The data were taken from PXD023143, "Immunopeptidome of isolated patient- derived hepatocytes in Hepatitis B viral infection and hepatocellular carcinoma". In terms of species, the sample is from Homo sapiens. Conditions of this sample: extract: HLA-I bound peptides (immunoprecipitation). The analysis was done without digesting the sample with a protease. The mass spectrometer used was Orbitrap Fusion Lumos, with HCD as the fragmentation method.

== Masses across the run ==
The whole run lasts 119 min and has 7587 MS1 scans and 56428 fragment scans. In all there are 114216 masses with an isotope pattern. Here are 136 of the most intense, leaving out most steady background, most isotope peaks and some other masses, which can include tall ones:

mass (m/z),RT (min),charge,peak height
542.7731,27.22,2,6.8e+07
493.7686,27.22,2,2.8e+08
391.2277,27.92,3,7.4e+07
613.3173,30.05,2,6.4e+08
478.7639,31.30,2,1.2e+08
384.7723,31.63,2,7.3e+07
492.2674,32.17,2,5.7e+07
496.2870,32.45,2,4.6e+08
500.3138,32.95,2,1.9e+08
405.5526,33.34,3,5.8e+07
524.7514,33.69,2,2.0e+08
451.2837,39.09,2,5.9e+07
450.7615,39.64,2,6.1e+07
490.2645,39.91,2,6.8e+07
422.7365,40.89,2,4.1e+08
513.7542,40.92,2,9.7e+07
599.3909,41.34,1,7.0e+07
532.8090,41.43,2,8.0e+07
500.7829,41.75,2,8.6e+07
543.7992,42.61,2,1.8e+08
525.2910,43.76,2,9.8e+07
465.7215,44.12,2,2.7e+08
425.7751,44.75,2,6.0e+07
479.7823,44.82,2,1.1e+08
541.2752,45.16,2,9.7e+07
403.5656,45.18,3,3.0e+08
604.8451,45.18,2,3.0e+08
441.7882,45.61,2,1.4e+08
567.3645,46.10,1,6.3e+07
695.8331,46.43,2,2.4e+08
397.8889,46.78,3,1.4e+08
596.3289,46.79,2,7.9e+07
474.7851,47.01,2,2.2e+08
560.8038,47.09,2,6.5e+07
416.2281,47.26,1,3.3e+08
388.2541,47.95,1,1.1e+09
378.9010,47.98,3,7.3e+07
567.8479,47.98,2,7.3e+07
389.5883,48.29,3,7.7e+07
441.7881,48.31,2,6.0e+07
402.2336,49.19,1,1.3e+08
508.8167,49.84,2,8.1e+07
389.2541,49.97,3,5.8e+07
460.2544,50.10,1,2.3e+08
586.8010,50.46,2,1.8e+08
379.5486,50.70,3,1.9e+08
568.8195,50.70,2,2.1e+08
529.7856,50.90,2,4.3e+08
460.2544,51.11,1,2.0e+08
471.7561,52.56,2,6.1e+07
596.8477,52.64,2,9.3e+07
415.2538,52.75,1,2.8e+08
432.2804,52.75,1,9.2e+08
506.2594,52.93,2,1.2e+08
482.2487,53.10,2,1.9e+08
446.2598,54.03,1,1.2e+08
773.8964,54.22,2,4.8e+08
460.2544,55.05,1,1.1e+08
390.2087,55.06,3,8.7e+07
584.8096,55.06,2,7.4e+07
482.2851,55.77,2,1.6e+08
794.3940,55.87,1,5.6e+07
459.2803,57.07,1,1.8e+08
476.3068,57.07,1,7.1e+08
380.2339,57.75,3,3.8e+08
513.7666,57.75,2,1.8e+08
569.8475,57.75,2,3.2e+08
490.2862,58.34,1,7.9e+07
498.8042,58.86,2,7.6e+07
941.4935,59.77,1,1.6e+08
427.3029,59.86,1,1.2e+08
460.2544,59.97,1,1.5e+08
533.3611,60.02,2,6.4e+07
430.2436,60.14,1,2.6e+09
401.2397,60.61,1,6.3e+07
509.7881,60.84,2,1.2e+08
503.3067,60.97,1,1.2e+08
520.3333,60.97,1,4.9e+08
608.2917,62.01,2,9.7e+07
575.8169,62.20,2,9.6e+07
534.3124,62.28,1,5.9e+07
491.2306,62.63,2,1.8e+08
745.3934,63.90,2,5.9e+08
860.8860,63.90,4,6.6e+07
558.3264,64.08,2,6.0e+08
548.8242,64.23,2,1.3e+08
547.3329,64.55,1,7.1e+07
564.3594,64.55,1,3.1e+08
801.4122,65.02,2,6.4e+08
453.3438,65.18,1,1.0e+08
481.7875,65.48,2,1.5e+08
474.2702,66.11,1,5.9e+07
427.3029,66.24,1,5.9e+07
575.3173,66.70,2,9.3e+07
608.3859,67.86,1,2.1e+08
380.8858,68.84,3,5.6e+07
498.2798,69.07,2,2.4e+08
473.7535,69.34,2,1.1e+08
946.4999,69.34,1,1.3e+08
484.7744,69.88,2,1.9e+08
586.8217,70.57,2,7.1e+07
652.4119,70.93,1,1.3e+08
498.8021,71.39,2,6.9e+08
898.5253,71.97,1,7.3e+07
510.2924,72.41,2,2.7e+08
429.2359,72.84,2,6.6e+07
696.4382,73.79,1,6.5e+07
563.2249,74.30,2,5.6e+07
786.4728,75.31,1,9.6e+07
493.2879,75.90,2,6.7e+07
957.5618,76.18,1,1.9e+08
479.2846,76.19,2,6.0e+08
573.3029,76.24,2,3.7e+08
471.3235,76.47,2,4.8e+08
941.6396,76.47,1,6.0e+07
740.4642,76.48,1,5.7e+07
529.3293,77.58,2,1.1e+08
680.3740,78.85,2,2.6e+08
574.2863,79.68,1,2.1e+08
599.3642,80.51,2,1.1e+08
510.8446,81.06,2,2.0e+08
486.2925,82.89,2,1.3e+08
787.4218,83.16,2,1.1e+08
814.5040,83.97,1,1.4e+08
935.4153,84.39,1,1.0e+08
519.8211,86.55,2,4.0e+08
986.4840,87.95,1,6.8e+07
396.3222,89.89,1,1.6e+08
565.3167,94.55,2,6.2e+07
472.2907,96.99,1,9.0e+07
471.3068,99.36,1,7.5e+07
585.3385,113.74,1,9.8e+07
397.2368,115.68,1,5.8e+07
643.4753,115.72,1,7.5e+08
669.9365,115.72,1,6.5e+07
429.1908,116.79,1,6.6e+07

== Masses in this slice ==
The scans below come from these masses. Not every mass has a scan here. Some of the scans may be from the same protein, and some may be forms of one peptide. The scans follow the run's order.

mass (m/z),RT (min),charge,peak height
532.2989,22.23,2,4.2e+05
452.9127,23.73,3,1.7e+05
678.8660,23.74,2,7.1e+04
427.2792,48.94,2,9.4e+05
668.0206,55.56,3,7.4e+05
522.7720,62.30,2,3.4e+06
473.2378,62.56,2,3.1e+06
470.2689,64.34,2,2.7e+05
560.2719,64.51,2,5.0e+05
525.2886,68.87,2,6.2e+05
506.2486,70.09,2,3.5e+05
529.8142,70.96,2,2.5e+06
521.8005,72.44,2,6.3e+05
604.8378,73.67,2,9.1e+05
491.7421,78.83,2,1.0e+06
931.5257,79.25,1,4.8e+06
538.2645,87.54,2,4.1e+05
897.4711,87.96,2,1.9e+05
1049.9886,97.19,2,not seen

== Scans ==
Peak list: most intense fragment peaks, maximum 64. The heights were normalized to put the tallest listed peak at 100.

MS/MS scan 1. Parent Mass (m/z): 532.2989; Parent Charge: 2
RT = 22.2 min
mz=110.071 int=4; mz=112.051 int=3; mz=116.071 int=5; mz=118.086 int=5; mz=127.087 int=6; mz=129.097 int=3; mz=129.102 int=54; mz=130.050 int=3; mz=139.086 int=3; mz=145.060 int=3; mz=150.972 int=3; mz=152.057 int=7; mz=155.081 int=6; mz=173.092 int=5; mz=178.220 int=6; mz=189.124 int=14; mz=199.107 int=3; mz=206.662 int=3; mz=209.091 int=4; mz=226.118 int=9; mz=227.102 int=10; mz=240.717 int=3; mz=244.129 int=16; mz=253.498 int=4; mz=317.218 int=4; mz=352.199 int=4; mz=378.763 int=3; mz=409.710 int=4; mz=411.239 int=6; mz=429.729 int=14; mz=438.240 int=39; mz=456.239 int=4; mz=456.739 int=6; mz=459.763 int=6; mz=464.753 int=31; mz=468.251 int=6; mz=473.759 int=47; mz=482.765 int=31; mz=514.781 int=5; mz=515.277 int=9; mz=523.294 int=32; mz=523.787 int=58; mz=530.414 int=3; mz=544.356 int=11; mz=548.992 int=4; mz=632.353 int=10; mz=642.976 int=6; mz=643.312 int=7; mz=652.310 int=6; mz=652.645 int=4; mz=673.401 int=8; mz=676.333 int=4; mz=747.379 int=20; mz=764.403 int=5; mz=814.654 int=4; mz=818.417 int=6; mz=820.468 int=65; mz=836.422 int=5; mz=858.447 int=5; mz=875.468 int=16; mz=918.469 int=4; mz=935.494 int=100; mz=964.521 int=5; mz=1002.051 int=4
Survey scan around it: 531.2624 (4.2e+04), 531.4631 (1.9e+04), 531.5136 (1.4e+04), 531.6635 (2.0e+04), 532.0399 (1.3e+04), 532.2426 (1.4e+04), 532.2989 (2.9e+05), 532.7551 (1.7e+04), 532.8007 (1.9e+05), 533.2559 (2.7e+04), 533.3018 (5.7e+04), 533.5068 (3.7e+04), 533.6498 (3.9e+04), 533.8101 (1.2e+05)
Annotation: 118.09 y(1) | 189.12 y(2) | 226.12 b(2)-H2O | 227.10 b(2)-NH3 | 244.13 b(2) | 317.22 y(3) | 429.73 b(7)-NH3²⁺ | 438.24 b(7)²⁺ | 464.75 b(8)-H2O²⁺ | 468.25 y(8)²⁺ | 473.76 b(8)²⁺ | 523.29 p-H2O²⁺ | 523.79 p-NH3²⁺ | 544.36 y(5) | 673.40 y(6) | 747.38 b(6) | 820.47 y(7) | 858.45 b(7)-NH3 | 875.47 b(7) | 918.47 y(8)-NH3 | 935.49 y(8)
Likeliest peptide: KDFERAKAV
How sure: 99%
From: 1-phosphatidylinositol 4,5-bisphosphate phosphodiesterase gamma-2 (PLCG2, P16885)

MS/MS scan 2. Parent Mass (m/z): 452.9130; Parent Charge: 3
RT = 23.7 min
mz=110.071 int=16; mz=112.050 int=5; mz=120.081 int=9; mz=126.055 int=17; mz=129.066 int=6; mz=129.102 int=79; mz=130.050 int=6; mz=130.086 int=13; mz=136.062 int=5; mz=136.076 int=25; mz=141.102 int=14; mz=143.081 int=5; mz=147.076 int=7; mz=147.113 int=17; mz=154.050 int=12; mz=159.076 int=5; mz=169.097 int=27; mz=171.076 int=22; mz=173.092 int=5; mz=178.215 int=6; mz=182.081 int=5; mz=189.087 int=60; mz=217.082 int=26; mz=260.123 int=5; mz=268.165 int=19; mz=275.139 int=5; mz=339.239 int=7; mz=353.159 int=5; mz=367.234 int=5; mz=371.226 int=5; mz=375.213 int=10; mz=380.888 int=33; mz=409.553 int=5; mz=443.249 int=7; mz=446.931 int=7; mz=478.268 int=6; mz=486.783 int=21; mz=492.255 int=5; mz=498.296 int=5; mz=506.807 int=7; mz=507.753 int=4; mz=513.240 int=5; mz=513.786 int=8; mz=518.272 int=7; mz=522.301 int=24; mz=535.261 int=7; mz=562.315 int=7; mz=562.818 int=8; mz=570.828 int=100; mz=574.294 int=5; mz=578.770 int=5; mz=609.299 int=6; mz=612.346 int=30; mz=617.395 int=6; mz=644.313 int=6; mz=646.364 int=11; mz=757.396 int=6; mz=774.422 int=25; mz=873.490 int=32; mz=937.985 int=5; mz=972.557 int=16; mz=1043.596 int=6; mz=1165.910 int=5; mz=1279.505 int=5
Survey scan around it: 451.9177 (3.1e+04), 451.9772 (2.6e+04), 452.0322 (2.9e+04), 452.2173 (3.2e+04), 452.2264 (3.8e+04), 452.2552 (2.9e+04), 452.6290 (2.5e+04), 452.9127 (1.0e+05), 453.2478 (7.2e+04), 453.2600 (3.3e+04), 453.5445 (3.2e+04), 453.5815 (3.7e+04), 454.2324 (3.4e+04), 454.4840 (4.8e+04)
Annotation: 129.07 y(1)-H2O | 130.05 y(1)-NH3 | 141.10 internal-PA-CO | 147.08 y(1) | 159.08 internal-AS | 169.10 internal-PA | 189.09 a(2) | 217.08 b(2) | 268.17 internal-PAV | 367.23 internal-PAVV | 380.89 y(11)³⁺ | 478.27 y(9)-NH3²⁺ | 486.78 y(9)²⁺ | 513.79 y(10)-NH3²⁺ | 518.27 y(5) | 522.30 y(10)²⁺ | 562.32 y(11)-NH3²⁺ | 562.82 y(11)-NH3²⁺ 13C | 570.83 y(11)²⁺ | 646.36 y(6) | 757.40 y(7)-NH3 | 774.42 y(7) | 873.49 y(8) | 972.56 y(9) | 1043.60 y(10)
Likeliest peptide: SEPAVVQKRASGQ
How sure: 99%
From: Large ribosomal subunit protein bL28m (MRPL28, Q13084)

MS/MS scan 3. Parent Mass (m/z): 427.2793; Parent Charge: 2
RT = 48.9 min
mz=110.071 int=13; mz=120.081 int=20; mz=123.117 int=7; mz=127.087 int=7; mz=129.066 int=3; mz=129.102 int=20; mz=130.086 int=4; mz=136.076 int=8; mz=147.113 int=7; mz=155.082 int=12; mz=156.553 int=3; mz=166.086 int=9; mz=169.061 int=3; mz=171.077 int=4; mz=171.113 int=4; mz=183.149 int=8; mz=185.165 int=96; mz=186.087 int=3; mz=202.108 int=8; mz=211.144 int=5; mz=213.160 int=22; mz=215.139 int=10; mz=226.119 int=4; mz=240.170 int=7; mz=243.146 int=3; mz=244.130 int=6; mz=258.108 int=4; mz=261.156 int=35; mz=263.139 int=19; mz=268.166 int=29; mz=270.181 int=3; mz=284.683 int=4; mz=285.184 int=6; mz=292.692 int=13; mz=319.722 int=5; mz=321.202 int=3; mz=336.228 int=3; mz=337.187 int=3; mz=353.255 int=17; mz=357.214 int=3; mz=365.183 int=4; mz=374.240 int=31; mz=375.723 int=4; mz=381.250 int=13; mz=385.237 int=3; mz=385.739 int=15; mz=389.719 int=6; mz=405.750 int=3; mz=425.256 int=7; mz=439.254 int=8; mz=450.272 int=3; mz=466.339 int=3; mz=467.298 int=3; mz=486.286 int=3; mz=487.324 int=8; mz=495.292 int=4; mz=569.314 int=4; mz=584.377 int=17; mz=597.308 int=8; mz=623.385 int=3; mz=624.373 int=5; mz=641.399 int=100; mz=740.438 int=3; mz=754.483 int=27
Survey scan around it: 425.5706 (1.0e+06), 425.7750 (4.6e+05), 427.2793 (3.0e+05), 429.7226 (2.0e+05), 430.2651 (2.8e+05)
Annotation: 127.09 internal-GP-CO | 129.10 y(1)-H2O | 130.09 y(1)-NH3 | 147.11 y(1) | 155.08 internal-GP | 171.11 internal-LG | 183.15 internal-PI-CO | 185.17 a(2) | 211.14 internal-PI | 213.16 b(2) | 243.15 y(2)-H2O | 244.13 y(2)-NH3 | 261.16 y(2) | 268.17 internal-LGP | 270.18 b(3) | 292.69 y(5)²⁺ | 321.20 y(6)²⁺ | 357.21 y(3)-NH3 | 374.24 y(3) | 381.25 internal-LGPI | 487.32 y(4) | 584.38 y(5) | 624.37 y(6)-NH3 | 641.40 y(6) | 754.48 y(7)
Likeliest peptide: VLGPIINK
How sure: 99%
From: Ras GTPase-activating protein 4 (RASA4, O43374) (or a close relative)

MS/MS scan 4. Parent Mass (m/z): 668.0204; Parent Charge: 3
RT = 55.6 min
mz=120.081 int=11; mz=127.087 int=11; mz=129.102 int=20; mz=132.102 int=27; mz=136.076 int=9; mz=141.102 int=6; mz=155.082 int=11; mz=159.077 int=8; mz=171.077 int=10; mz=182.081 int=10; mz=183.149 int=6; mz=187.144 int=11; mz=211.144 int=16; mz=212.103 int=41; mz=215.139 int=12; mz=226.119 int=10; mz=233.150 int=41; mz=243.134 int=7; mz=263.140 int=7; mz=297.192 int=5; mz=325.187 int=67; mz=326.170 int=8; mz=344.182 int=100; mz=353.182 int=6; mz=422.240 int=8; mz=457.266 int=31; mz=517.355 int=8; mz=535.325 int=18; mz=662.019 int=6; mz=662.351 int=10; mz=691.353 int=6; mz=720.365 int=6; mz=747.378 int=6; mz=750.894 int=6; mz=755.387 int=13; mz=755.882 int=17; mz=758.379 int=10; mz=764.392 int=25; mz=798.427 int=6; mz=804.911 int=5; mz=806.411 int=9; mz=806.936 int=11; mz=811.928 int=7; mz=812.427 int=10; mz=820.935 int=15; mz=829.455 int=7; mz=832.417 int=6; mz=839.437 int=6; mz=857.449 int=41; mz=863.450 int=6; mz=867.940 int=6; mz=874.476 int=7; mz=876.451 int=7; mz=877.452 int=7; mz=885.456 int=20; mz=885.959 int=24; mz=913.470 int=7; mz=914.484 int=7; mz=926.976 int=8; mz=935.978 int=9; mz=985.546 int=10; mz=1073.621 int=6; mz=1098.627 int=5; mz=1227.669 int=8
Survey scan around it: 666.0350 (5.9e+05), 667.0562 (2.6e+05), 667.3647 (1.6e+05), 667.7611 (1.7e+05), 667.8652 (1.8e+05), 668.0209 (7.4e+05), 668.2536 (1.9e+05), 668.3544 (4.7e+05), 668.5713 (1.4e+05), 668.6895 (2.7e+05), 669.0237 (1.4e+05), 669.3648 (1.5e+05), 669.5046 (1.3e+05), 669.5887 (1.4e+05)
Annotation: 132.10 y(1) | 159.08 b(2) | 215.14 y(2)-H2O | 233.15 y(2) | 243.13 internal-LE | 344.18 y(3)-H2O | 457.27 y(4)-H2O | 662.02 p-H2O³⁺ | 662.35 p-NH3³⁺ | 691.35 b(14)-NH3²⁺ | 755.39 b(15)-H2O²⁺ | 755.88 b(15)-NH3²⁺ | 758.38 b(8) | 764.39 b(15)²⁺ | 811.93 b(16)-H2O²⁺ | 812.43 b(16)-NH3²⁺ | 820.94 b(16)²⁺ | 829.46 a(9) | 839.44 b(9)-H2O | 857.45 b(9) | 863.45 y(16)-NH3²⁺ | 876.45 b(17)-H2O²⁺ | 885.46 b(17)²⁺ | 885.96 b(17)²⁺ 13C | 926.98 b(18)-H2O²⁺ | 935.98 b(18)²⁺ | 985.55 b(10) | 1098.63 b(11) | 1227.67 b(12)
Likeliest peptide: TGTADGRVVKLENGEIETI
How sure: 99%
From: Adipocyte plasma membrane-associated protein (APMAP, Q9HDC9)

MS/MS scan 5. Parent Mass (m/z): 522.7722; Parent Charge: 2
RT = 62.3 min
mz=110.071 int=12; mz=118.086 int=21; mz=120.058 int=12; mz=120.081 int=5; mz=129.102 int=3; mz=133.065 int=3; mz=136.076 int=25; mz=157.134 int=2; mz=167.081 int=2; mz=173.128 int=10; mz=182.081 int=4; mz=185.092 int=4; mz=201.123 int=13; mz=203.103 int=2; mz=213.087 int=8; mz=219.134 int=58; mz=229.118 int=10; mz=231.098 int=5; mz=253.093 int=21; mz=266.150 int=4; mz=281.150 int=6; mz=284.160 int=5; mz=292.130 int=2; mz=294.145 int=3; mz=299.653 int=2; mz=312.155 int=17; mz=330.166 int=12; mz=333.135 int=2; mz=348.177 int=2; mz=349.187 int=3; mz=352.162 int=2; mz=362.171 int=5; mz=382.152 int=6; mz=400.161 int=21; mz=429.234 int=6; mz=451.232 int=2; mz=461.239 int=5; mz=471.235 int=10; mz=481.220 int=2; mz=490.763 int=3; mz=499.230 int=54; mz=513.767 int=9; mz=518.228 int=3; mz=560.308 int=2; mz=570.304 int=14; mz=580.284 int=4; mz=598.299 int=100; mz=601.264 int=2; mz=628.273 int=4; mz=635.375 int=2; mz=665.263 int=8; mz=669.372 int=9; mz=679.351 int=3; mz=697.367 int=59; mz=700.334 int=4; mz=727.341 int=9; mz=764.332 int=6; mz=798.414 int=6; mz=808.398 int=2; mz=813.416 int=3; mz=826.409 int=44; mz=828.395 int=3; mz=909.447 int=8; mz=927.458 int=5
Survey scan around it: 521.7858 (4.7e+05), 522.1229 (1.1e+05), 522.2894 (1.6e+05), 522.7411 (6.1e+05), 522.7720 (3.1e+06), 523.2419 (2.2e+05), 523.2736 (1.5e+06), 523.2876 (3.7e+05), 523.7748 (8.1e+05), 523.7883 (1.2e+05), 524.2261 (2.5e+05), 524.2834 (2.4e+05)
Annotation: 110.07 imm(H) | 118.09 y(1) | 120.08 imm(F) | 201.12 y(2)-H2O | 203.10 internal-ET-CO | 213.09 internal-ET-H2O | 219.13 y(2) | 229.12 internal-VE | 231.10 internal-ET | 253.09 b(2) | 299.65 b(5)²⁺ | 330.17 y(3)-H2O | 348.18 y(3) | 349.19 b(6)²⁺ | 362.17 internal-DFV | 382.15 b(3)-H2O | 400.16 b(3) | 429.23 y(4)-H2O | 461.24 internal-DFVV | 471.24 a(4) | 481.22 b(4)-H2O | 499.23 b(4) | 513.77 p-H2O²⁺ | 570.30 a(5) | 580.28 b(5)-H2O | 598.30 b(5) | 669.37 a(6) | 679.35 b(6)-H2O | 697.37 b(6) | 798.41 a(7) | 808.40 b(7)-H2O | 826.41 b(7) | 909.45 b(8)-H2O | 927.46 b(8)
Likeliest peptide: HDFVVVETV
How sure: 99%
From: Splicing factor 3A subunit 1 (SF3A1, Q15459)

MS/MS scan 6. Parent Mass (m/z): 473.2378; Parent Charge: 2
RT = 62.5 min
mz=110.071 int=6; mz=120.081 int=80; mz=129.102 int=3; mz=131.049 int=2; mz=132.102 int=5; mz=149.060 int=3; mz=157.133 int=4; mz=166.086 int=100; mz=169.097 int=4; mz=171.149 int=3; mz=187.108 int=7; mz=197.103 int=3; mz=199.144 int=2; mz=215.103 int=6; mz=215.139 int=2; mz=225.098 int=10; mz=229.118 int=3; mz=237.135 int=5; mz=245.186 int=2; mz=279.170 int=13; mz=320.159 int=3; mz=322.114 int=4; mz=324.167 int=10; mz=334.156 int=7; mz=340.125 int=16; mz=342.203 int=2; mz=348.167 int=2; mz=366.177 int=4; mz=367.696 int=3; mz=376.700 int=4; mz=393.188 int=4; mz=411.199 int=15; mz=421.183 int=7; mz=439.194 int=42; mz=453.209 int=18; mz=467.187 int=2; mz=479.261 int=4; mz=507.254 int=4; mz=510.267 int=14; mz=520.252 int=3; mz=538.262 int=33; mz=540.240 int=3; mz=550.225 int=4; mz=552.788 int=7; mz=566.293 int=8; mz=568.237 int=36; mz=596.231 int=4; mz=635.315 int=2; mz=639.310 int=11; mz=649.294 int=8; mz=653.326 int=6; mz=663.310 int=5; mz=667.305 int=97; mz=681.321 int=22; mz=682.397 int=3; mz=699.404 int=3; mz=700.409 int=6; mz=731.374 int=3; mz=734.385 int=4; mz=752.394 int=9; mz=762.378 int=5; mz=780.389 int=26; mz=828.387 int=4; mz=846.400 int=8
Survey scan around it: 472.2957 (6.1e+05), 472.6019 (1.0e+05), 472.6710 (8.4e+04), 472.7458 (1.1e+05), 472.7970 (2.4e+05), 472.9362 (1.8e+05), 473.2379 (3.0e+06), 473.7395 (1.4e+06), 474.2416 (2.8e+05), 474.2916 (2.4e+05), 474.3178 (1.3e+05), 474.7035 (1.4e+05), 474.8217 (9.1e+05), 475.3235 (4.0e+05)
Annotation: 110.07 imm(H) | 120.08 imm(F) | 166.09 y(1) | 187.11 a(2) | 197.10 internal-SH-CO | 215.10 b(2) | 225.10 internal-SH | 229.12 internal-VE | 237.14 internal-HV | 279.17 y(2) | 322.11 internal-DSH-H2O | 324.17 internal-SHV | 334.16 b(6)²⁺ | 340.13 internal-DSH | 342.20 internal-VEL | 348.17 internal-HVE-H2O | 366.18 internal-HVE | 411.20 a(4) | 421.18 b(4)-H2O | 439.19 b(4) | 453.21 internal-SHVE | 479.26 internal-HVEL | 510.27 a(5) | 520.25 b(5)-H2O | 538.26 b(5) | 639.31 a(6) | 649.29 b(6)-H2O | 667.31 b(6) | 731.37 y(6) | 752.39 a(7) | 762.38 b(7)-H2O | 780.39 b(7) | 828.39 y(7)-H2O | 846.40 y(7)
Likeliest peptide: VDSHVELF
How sure: 99%
From: Inhibitor of growth protein 1 (ING1, Q9UK53)

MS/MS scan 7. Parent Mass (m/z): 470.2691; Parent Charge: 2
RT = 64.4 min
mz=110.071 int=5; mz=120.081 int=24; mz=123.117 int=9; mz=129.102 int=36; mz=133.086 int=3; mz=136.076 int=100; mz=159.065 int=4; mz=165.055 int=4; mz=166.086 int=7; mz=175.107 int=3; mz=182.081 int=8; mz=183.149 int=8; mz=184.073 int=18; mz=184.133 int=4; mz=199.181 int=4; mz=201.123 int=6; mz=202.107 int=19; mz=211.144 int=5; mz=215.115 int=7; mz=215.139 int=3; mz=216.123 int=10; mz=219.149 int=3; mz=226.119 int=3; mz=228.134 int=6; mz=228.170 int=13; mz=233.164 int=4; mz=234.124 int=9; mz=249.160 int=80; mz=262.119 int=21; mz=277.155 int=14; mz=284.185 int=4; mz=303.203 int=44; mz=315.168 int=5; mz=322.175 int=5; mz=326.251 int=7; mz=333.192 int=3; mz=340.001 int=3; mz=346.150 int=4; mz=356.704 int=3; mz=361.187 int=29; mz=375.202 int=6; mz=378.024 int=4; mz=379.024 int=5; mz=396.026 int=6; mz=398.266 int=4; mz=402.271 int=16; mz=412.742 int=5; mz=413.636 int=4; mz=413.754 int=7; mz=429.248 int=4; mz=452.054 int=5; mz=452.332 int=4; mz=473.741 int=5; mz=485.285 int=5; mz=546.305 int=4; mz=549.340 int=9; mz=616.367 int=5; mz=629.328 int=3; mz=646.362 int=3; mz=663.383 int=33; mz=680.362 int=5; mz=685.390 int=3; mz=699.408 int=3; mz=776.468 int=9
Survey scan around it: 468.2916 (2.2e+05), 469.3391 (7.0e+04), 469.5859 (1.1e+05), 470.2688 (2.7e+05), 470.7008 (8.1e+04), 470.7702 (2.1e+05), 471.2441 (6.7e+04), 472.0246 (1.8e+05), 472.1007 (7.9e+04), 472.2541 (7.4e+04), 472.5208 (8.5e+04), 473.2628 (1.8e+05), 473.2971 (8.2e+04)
Annotation: 120.08 imm(F) | 136.08 imm(Y) | 175.11 y(2) | 228.13 internal-LN | 228.17 internal-VK | 234.12 internal-NF-CO | 249.16 a(2) | 262.12 internal-NF | 277.16 b(2) | 303.20 y(3) | 361.19 internal-NFV | 375.20 internal-LNF | 402.27 y(4) | 549.34 y(5) | 646.36 y(6)-NH3 | 663.38 y(6) | 776.47 y(7)
Likeliest peptide: YLNFVKGV
How sure: 99%
From: Endoplasmin (HSP90B1, P14625)

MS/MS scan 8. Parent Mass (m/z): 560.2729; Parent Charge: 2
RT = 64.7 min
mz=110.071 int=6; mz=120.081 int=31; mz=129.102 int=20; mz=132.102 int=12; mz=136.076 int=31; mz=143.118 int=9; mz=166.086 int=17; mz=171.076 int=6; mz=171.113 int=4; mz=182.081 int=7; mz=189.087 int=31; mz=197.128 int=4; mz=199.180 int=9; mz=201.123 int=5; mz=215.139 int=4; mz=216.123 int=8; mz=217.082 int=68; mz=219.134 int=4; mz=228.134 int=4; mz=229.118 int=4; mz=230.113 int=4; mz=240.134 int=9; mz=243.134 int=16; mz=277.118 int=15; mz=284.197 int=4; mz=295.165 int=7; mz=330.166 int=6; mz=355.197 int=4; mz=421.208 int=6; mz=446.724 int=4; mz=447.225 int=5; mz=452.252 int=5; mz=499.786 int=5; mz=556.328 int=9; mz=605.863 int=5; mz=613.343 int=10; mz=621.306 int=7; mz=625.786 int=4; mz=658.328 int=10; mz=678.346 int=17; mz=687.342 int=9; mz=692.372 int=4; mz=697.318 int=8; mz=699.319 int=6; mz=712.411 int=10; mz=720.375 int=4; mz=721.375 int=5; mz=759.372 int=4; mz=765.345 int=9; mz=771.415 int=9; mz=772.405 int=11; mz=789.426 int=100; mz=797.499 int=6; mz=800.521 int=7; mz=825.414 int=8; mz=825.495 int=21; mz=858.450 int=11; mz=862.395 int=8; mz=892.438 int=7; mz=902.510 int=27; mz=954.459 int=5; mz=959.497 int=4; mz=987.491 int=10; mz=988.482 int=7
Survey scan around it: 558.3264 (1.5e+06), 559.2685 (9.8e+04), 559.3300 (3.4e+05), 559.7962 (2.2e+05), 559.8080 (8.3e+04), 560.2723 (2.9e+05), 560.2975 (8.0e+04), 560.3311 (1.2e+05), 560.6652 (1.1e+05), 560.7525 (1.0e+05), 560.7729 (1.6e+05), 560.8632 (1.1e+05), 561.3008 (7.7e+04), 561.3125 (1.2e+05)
Annotation: 120.08 imm(F) | 166.09 y(1) | 240.13 b(2)-H2O | 277.12 y(2)-H2O | 355.20 b(3) | 452.25 b(4) | 678.35 b(6) | 765.35 y(6) | 825.41 b(7) | 862.40 y(7) | 954.46 b(8)
Likeliest peptide: KEPPPEFEF
How sure: 99%
From: Splicing factor 3A subunit 1 (SF3A1, Q15459)
Further peaks fit a co-eluting peptide: SELPRFQEL/2 at m/z 559.80, with 132.10 y(1) | 217.08 b(2) | 330.17 b(3) | 692.37 y(5) | 789.43 y(6) | 858.45 b(7) | 902.51 y(7) | 987.49 b(8)

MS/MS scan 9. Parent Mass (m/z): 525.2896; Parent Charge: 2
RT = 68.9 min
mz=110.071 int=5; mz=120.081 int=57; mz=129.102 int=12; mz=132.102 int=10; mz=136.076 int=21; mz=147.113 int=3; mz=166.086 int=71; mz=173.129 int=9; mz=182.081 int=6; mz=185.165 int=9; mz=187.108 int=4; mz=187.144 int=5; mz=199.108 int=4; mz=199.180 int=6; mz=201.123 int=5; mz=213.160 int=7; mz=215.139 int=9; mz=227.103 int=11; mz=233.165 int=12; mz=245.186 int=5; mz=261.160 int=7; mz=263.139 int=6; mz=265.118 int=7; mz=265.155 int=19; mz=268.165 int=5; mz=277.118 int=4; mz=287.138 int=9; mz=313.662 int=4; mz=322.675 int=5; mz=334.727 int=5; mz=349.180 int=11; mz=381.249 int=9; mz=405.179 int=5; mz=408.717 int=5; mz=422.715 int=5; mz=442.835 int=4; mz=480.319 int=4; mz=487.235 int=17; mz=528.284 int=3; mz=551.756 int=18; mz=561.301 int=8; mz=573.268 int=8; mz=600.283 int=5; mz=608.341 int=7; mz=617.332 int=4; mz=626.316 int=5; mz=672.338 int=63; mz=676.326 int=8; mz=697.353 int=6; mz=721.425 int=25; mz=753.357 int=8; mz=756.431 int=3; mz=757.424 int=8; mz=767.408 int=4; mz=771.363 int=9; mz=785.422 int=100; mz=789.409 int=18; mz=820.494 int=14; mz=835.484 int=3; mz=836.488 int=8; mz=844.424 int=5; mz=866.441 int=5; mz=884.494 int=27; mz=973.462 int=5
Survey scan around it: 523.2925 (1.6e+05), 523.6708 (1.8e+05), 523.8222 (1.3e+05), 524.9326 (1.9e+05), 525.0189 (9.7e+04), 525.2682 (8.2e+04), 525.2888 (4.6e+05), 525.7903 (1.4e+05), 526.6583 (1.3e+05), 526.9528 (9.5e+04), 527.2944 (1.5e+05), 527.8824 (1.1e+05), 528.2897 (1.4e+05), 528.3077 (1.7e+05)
Annotation: 120.08 imm(F) | 166.09 y(1) | 185.17 internal-VL-CO | 213.16 internal-VL | 265.16 y(2) | 268.17 internal-PAV | 287.14 b(5)²⁺ | 381.25 internal-PAVL | 405.18 b(3) | 480.32 internal-PAVLV | 573.27 b(5) | 608.34 b(6)-CH4SO | 672.34 b(6) | 721.43 b(7)-CH4SO | 757.42 a(7) | 767.41 b(7)-H2O | 785.42 b(7) | 820.49 b(8)-CH4SO | 884.49 b(8)
Likeliest peptide: KEM[Oxidation]PAVLVF
How sure: 90%
From: Protein disulfide-isomerase TMX3 (TMX3, Q96JJ7)

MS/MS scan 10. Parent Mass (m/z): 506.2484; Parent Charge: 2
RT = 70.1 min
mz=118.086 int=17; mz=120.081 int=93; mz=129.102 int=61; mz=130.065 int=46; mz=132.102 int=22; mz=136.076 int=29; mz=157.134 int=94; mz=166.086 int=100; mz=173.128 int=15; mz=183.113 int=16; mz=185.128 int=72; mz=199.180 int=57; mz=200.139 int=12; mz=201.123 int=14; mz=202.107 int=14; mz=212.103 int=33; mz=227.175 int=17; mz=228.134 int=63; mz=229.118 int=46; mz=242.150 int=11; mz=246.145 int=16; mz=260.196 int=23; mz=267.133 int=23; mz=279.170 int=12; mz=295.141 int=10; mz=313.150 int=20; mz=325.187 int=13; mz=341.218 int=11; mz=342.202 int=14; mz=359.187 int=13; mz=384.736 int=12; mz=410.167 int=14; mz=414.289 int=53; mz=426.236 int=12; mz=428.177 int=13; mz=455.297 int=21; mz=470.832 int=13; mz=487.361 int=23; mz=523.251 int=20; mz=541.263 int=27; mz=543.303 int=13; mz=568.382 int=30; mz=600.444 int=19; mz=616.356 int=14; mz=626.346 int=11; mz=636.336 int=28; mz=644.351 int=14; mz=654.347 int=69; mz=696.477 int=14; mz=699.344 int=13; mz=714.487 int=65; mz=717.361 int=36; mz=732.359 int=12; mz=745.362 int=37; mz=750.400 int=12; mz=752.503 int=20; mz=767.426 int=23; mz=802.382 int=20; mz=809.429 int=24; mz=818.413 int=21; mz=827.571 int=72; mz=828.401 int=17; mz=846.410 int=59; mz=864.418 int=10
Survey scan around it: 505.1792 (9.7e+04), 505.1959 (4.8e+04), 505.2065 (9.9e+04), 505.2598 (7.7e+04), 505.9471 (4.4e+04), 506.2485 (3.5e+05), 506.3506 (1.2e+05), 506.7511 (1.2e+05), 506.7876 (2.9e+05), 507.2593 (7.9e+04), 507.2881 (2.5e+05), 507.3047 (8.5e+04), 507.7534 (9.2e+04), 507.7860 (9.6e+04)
Annotation: 120.08 imm(F) | 166.09 y(1) | 267.13 y(2) | 543.30 internal-LRSW | 745.36 b(6) | 809.43 y(6) | 818.41 a(7) | 828.40 b(7)-H2O | 846.41 b(7)
Likeliest peptide: SDLRSWTF
How sure: 90%
From: Protein DEPP1 (DEPP1, Q9NTK1)

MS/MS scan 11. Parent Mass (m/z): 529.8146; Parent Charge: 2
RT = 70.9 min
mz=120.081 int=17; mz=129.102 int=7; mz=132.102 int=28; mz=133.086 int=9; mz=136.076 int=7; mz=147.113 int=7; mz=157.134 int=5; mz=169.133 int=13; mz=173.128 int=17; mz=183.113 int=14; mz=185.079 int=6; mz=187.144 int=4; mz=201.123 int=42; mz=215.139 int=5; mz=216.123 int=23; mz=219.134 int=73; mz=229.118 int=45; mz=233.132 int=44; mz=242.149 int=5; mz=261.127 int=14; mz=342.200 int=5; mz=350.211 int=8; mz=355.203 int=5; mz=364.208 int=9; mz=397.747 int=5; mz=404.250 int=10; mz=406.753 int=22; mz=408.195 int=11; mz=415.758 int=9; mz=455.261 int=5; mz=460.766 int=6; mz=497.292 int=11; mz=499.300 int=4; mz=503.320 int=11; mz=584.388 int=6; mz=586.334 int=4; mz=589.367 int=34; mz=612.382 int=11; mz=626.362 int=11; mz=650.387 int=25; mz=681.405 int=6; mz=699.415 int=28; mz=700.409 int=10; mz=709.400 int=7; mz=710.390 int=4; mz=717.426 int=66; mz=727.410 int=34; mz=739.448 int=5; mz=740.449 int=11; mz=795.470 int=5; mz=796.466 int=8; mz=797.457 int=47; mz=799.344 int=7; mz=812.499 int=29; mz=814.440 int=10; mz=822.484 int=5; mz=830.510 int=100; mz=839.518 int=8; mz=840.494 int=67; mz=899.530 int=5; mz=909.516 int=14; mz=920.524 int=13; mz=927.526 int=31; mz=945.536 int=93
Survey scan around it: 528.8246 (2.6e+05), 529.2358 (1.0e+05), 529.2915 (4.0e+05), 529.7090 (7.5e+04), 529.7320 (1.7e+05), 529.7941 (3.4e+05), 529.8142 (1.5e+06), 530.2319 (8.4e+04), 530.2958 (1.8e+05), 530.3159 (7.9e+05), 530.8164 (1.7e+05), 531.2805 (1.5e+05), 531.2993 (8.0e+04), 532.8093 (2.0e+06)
Annotation: 132.10 y(1) | 187.14 internal-TL-CO | 201.12 a(2) | 215.14 internal-TL | 219.13 y(2) | 229.12 b(2) | 242.15 internal-LQ | 342.20 b(3) | 350.21 y(6)-H2O²⁺ | 355.20 b(6)-H2O²⁺ | 364.21 b(6)²⁺ | 406.75 y(7)-H2O²⁺ | 415.76 y(7)²⁺ | 455.26 b(8)-H2O²⁺ | 499.30 internal-LQRT | 589.37 y(5) | 626.36 b(5) | 699.42 y(6)-H2O | 709.40 b(6)-H2O | 710.39 b(6)-NH3 | 717.43 y(6) | 727.41 b(6) | 812.50 y(7)-H2O | 822.48 b(7)-H2O | 830.51 y(7) | 840.49 b(7) | 899.53 a(8) | 909.52 b(8)-H2O | 927.53 b(8) | 945.54 y(8)
Likeliest peptide: LDLQRTLSL
How sure: 99%
From: Ras GTPase-activating protein 4 (RASA4, O43374) (or a close relative)

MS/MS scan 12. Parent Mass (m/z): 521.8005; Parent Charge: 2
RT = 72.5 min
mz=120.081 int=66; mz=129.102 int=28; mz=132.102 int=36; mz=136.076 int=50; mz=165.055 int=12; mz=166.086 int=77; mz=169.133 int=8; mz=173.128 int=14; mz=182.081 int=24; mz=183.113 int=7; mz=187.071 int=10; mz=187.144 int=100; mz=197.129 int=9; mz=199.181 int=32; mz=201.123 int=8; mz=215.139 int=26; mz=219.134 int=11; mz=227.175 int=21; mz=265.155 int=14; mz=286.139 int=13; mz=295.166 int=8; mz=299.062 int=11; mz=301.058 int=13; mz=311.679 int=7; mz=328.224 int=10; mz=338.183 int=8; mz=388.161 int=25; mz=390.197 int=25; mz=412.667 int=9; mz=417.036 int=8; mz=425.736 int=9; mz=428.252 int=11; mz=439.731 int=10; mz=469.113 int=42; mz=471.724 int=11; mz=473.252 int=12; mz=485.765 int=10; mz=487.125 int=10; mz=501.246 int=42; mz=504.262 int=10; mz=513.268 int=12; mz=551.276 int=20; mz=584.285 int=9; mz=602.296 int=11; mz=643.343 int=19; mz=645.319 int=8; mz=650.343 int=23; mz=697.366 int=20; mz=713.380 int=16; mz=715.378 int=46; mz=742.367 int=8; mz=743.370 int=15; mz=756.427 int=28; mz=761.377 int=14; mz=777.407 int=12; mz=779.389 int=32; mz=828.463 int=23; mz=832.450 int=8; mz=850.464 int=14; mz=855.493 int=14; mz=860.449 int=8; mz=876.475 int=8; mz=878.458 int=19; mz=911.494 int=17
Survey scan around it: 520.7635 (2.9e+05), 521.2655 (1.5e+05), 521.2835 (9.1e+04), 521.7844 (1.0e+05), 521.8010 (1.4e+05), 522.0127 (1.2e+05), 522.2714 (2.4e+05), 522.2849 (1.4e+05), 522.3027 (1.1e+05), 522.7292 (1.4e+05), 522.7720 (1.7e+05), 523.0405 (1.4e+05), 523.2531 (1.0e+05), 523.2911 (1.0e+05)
Annotation: 132.10 y(1) | 136.08 imm(Y) | 187.14 a(2) | 197.13 b(2)-H2O | 215.14 b(2) | 328.22 y(3) | 338.18 internal-SHL | 388.16 internal-YSH | 501.25 internal-LYSH | 584.29 b(5)-H2O | 602.30 b(5) | 697.37 b(6)-H2O | 715.38 b(6) | 828.46 y(7) | 911.49 b(8)
Likeliest peptide: TLYSHLPVI
How sure: 90%
From: Protein DEPP1 (DEPP1, Q9NTK1)

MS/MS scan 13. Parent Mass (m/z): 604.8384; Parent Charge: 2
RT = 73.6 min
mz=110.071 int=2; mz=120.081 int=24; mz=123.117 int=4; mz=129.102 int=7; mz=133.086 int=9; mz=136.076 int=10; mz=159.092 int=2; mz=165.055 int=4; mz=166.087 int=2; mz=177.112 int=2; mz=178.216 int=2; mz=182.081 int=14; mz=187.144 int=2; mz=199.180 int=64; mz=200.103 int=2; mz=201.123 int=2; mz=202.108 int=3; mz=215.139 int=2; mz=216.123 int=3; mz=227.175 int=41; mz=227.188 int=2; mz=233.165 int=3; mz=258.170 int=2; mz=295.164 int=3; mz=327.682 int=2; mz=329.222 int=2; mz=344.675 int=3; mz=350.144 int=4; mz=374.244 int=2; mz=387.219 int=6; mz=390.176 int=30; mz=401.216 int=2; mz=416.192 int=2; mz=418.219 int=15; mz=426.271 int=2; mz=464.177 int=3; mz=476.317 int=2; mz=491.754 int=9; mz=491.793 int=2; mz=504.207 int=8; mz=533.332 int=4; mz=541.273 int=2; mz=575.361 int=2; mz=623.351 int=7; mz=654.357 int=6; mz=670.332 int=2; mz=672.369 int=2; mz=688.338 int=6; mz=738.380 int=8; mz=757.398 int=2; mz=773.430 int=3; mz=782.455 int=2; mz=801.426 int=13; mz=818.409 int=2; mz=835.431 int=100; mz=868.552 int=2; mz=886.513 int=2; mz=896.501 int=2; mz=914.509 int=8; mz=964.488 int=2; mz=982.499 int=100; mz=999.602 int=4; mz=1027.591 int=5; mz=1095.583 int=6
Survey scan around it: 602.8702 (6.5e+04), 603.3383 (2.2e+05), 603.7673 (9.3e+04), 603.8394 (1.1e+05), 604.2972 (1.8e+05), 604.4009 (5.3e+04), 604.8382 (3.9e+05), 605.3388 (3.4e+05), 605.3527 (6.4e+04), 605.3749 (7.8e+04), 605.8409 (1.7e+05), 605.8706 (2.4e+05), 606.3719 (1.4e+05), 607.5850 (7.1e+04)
Annotation: 120.08 imm(F) | 136.08 imm(Y) | 182.08 y(1) | 187.14 internal-TL-CO | 199.18 a(2) | 215.14 internal-TL | 227.18 b(2) | 295.16 y(2) | 374.24 b(3) | 418.22 y(7)²⁺ | 491.75 y(8)²⁺ | 541.27 internal-PDRAT | 623.35 y(5) | 654.36 internal-PDRATL | 738.38 y(6) | 818.41 y(7)-NH3 | 835.43 y(7) | 886.51 a(8) | 896.50 b(8)-H2O | 914.51 b(8) | 964.49 y(8)-H2O | 982.50 y(8) | 999.60 a(9) | 1027.59 b(9) | 1095.58 y(9)
Likeliest peptide: LIFPDRATLY
How sure: 99%
From: Protein arginine N-methyltransferase 1 (PRMT1, Q99873)

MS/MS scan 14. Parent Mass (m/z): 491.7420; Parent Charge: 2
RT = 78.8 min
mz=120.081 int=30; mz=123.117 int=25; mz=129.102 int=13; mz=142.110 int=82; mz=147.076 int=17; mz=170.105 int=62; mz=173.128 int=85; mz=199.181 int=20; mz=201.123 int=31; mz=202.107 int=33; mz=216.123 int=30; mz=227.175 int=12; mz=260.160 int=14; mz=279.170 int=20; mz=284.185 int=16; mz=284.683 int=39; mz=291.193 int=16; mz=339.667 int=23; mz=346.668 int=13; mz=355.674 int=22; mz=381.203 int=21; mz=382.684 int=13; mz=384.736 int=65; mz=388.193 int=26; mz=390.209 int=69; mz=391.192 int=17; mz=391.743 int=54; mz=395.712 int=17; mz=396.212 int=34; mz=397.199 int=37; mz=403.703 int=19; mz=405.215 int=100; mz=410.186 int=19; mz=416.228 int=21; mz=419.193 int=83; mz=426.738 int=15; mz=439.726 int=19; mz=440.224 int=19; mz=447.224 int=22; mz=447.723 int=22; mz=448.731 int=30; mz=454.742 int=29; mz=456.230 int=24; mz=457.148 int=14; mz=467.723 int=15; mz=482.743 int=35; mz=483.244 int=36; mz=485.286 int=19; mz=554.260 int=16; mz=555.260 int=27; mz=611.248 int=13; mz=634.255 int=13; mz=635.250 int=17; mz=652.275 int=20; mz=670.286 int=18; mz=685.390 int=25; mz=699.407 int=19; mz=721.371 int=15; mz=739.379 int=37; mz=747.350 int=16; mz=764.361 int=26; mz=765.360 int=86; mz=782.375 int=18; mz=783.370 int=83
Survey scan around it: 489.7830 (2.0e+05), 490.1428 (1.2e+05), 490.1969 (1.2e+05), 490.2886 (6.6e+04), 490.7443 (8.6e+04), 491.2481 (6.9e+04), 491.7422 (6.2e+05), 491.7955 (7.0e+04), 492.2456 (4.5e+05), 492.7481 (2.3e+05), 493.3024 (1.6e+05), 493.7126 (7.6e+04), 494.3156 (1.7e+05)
Annotation: no assignments
Likeliest peptide: no confident match

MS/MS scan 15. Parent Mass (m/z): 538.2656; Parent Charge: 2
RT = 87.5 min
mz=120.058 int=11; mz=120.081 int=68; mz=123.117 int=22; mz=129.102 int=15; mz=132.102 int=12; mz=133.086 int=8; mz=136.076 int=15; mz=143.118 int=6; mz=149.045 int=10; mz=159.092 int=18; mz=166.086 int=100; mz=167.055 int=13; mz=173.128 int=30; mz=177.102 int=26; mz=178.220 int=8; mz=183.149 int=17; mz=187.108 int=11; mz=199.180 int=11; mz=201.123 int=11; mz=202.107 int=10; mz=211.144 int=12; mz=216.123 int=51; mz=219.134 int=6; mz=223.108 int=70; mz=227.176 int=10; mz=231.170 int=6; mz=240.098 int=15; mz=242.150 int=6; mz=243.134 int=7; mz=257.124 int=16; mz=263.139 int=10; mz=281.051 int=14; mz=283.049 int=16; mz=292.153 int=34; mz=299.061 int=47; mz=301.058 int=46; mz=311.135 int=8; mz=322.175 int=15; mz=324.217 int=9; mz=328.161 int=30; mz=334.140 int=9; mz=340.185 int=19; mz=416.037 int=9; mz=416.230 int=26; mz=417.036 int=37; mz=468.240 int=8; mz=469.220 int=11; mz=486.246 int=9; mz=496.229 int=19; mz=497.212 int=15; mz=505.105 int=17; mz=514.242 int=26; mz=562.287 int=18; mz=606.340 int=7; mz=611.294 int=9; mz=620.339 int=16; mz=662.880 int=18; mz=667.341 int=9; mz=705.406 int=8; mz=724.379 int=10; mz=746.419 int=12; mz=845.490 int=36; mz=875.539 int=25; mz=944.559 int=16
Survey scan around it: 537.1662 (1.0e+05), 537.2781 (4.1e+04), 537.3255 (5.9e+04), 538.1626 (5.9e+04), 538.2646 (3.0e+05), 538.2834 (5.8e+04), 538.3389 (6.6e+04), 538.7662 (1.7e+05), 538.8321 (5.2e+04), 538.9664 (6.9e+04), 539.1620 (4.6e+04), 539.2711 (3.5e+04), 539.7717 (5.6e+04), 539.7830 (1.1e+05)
Annotation: 120.08 imm(F) | 159.09 imm(W) | 166.09 y(1) | 223.11 y(2) | 240.10 b(2)-NH3 | 257.12 b(2) | 311.14 b(3)-NH3 | 322.18 internal-PLE-H2O | 328.16 b(3) | 334.14 y(3)-H2O | 340.19 internal-PLE | 486.25 a(4) | 496.23 b(4)-H2O | 497.21 b(4)-NH3 | 514.24 b(4) | 562.29 y(5) | 611.29 b(5) | 724.38 b(6)
Likeliest peptide: QQAWPLEGF
How sure: 99%
From: Tetratricopeptide repeat protein 17 (TTC17, Q96AE7)

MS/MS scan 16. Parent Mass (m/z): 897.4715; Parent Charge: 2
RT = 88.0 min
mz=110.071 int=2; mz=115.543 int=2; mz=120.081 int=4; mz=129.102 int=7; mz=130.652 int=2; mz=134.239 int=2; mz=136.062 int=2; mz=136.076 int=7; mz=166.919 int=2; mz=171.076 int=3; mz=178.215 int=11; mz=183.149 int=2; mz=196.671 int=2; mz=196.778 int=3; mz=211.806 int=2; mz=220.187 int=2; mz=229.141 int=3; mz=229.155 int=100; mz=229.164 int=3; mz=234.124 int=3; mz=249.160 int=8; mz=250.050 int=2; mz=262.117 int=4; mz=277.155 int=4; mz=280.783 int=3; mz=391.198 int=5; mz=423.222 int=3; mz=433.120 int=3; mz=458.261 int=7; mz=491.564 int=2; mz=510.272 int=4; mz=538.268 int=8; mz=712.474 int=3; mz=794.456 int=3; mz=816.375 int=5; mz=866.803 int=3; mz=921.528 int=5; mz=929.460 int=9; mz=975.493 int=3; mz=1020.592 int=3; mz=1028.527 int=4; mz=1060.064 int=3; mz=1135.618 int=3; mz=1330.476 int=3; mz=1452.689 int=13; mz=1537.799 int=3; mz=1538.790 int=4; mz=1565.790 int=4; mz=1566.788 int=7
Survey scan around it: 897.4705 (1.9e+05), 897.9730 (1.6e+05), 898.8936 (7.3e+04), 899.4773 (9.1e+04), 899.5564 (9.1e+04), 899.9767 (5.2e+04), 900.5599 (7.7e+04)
Annotation: 120.08 imm(F) | 136.08 imm(Y) | 229.16 y(2) | 234.12 internal-NF-CO | 249.16 a(2) | 262.12 internal-NF | 277.16 b(2) | 391.20 b(3) | 433.12 internal-DSDD | 510.27 a(4) | 538.27 b(4) | 921.53 b(8) | 1020.59 b(9) | 1135.62 b(10) | 1452.69 b(13) | 1537.80 a(14) | 1538.79 a(14) 13C | 1565.79 b(14) | 1566.79 b(14) 13C
Likeliest peptide: YLNFVKGVVDSDDLPL
How sure: 99%
From: Endoplasmin (HSP90B1, P14625)

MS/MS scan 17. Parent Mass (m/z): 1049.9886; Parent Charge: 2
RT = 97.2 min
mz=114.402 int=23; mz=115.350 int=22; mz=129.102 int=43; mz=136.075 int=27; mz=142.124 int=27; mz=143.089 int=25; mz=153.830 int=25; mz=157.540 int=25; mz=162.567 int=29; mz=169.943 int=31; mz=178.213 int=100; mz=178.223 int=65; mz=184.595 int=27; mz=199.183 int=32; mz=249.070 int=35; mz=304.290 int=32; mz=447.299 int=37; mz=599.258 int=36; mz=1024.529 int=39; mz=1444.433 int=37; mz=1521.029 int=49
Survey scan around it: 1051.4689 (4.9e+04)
Annotation: no assignments
Likeliest peptide: none found

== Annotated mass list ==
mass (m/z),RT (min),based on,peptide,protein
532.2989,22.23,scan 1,KDFERAKAV,PLCG2
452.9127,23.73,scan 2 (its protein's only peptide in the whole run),SEPAVVQKRASGQ,MRPL28 (rests on one peptide)
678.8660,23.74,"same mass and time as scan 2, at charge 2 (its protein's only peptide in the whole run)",SEPAVVQKRASGQ,MRPL28 (rests on one peptide)
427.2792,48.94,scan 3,VLGPIINK,RASA4 (or a close relative)
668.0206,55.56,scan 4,TGTADGRVVKLENGEIETI,APMAP
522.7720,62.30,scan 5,HDFVVVETV,SF3A1
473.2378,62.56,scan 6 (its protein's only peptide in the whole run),VDSHVELF,ING1 (rests on one peptide)
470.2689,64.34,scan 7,YLNFVKGV,HSP90B1
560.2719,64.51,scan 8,KEPPPEFEF,SF3A1
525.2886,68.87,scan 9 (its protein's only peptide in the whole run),KEM[Oxidation]PAVLVF,TMX3 (rests on one peptide)
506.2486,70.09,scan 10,SDLRSWTF,DEPP1
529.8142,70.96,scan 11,LDLQRTLSL,RASA4 (or a close relative)
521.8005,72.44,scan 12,TLYSHLPVI,DEPP1
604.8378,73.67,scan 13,LIFPDRATLY,PRMT1
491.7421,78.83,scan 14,no label,-
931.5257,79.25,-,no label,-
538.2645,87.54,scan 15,QQAWPLEGF,TTC17
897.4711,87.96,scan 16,YLNFVKGVVDSDDLPL,HSP90B1
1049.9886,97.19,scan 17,no label,-

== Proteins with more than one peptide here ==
- Scans 3 and 11: 2 peptides of Ras GTPase-activating protein 4 (RASA4, O43374). These scans cover residues 367-374 and 555-563 of its 803 residues. Each could also come from a close relative.
- Scans 5 and 8: 2 peptides of Splicing factor 3A subunit 1 (SF3A1, Q15459). These scans cover residues 144-152 and 277-285 of its 793 residues.
- Scans 7 and 16: 2 peptides of Endoplasmin (HSP90B1, P14625). These scans cover residues 429-444 of its 803 residues.
- Scans 10 and 12: 2 peptides of Protein DEPP1 (DEPP1, Q9NTK1). These scans cover residues 173-180 and 201-209 of its 212 residues.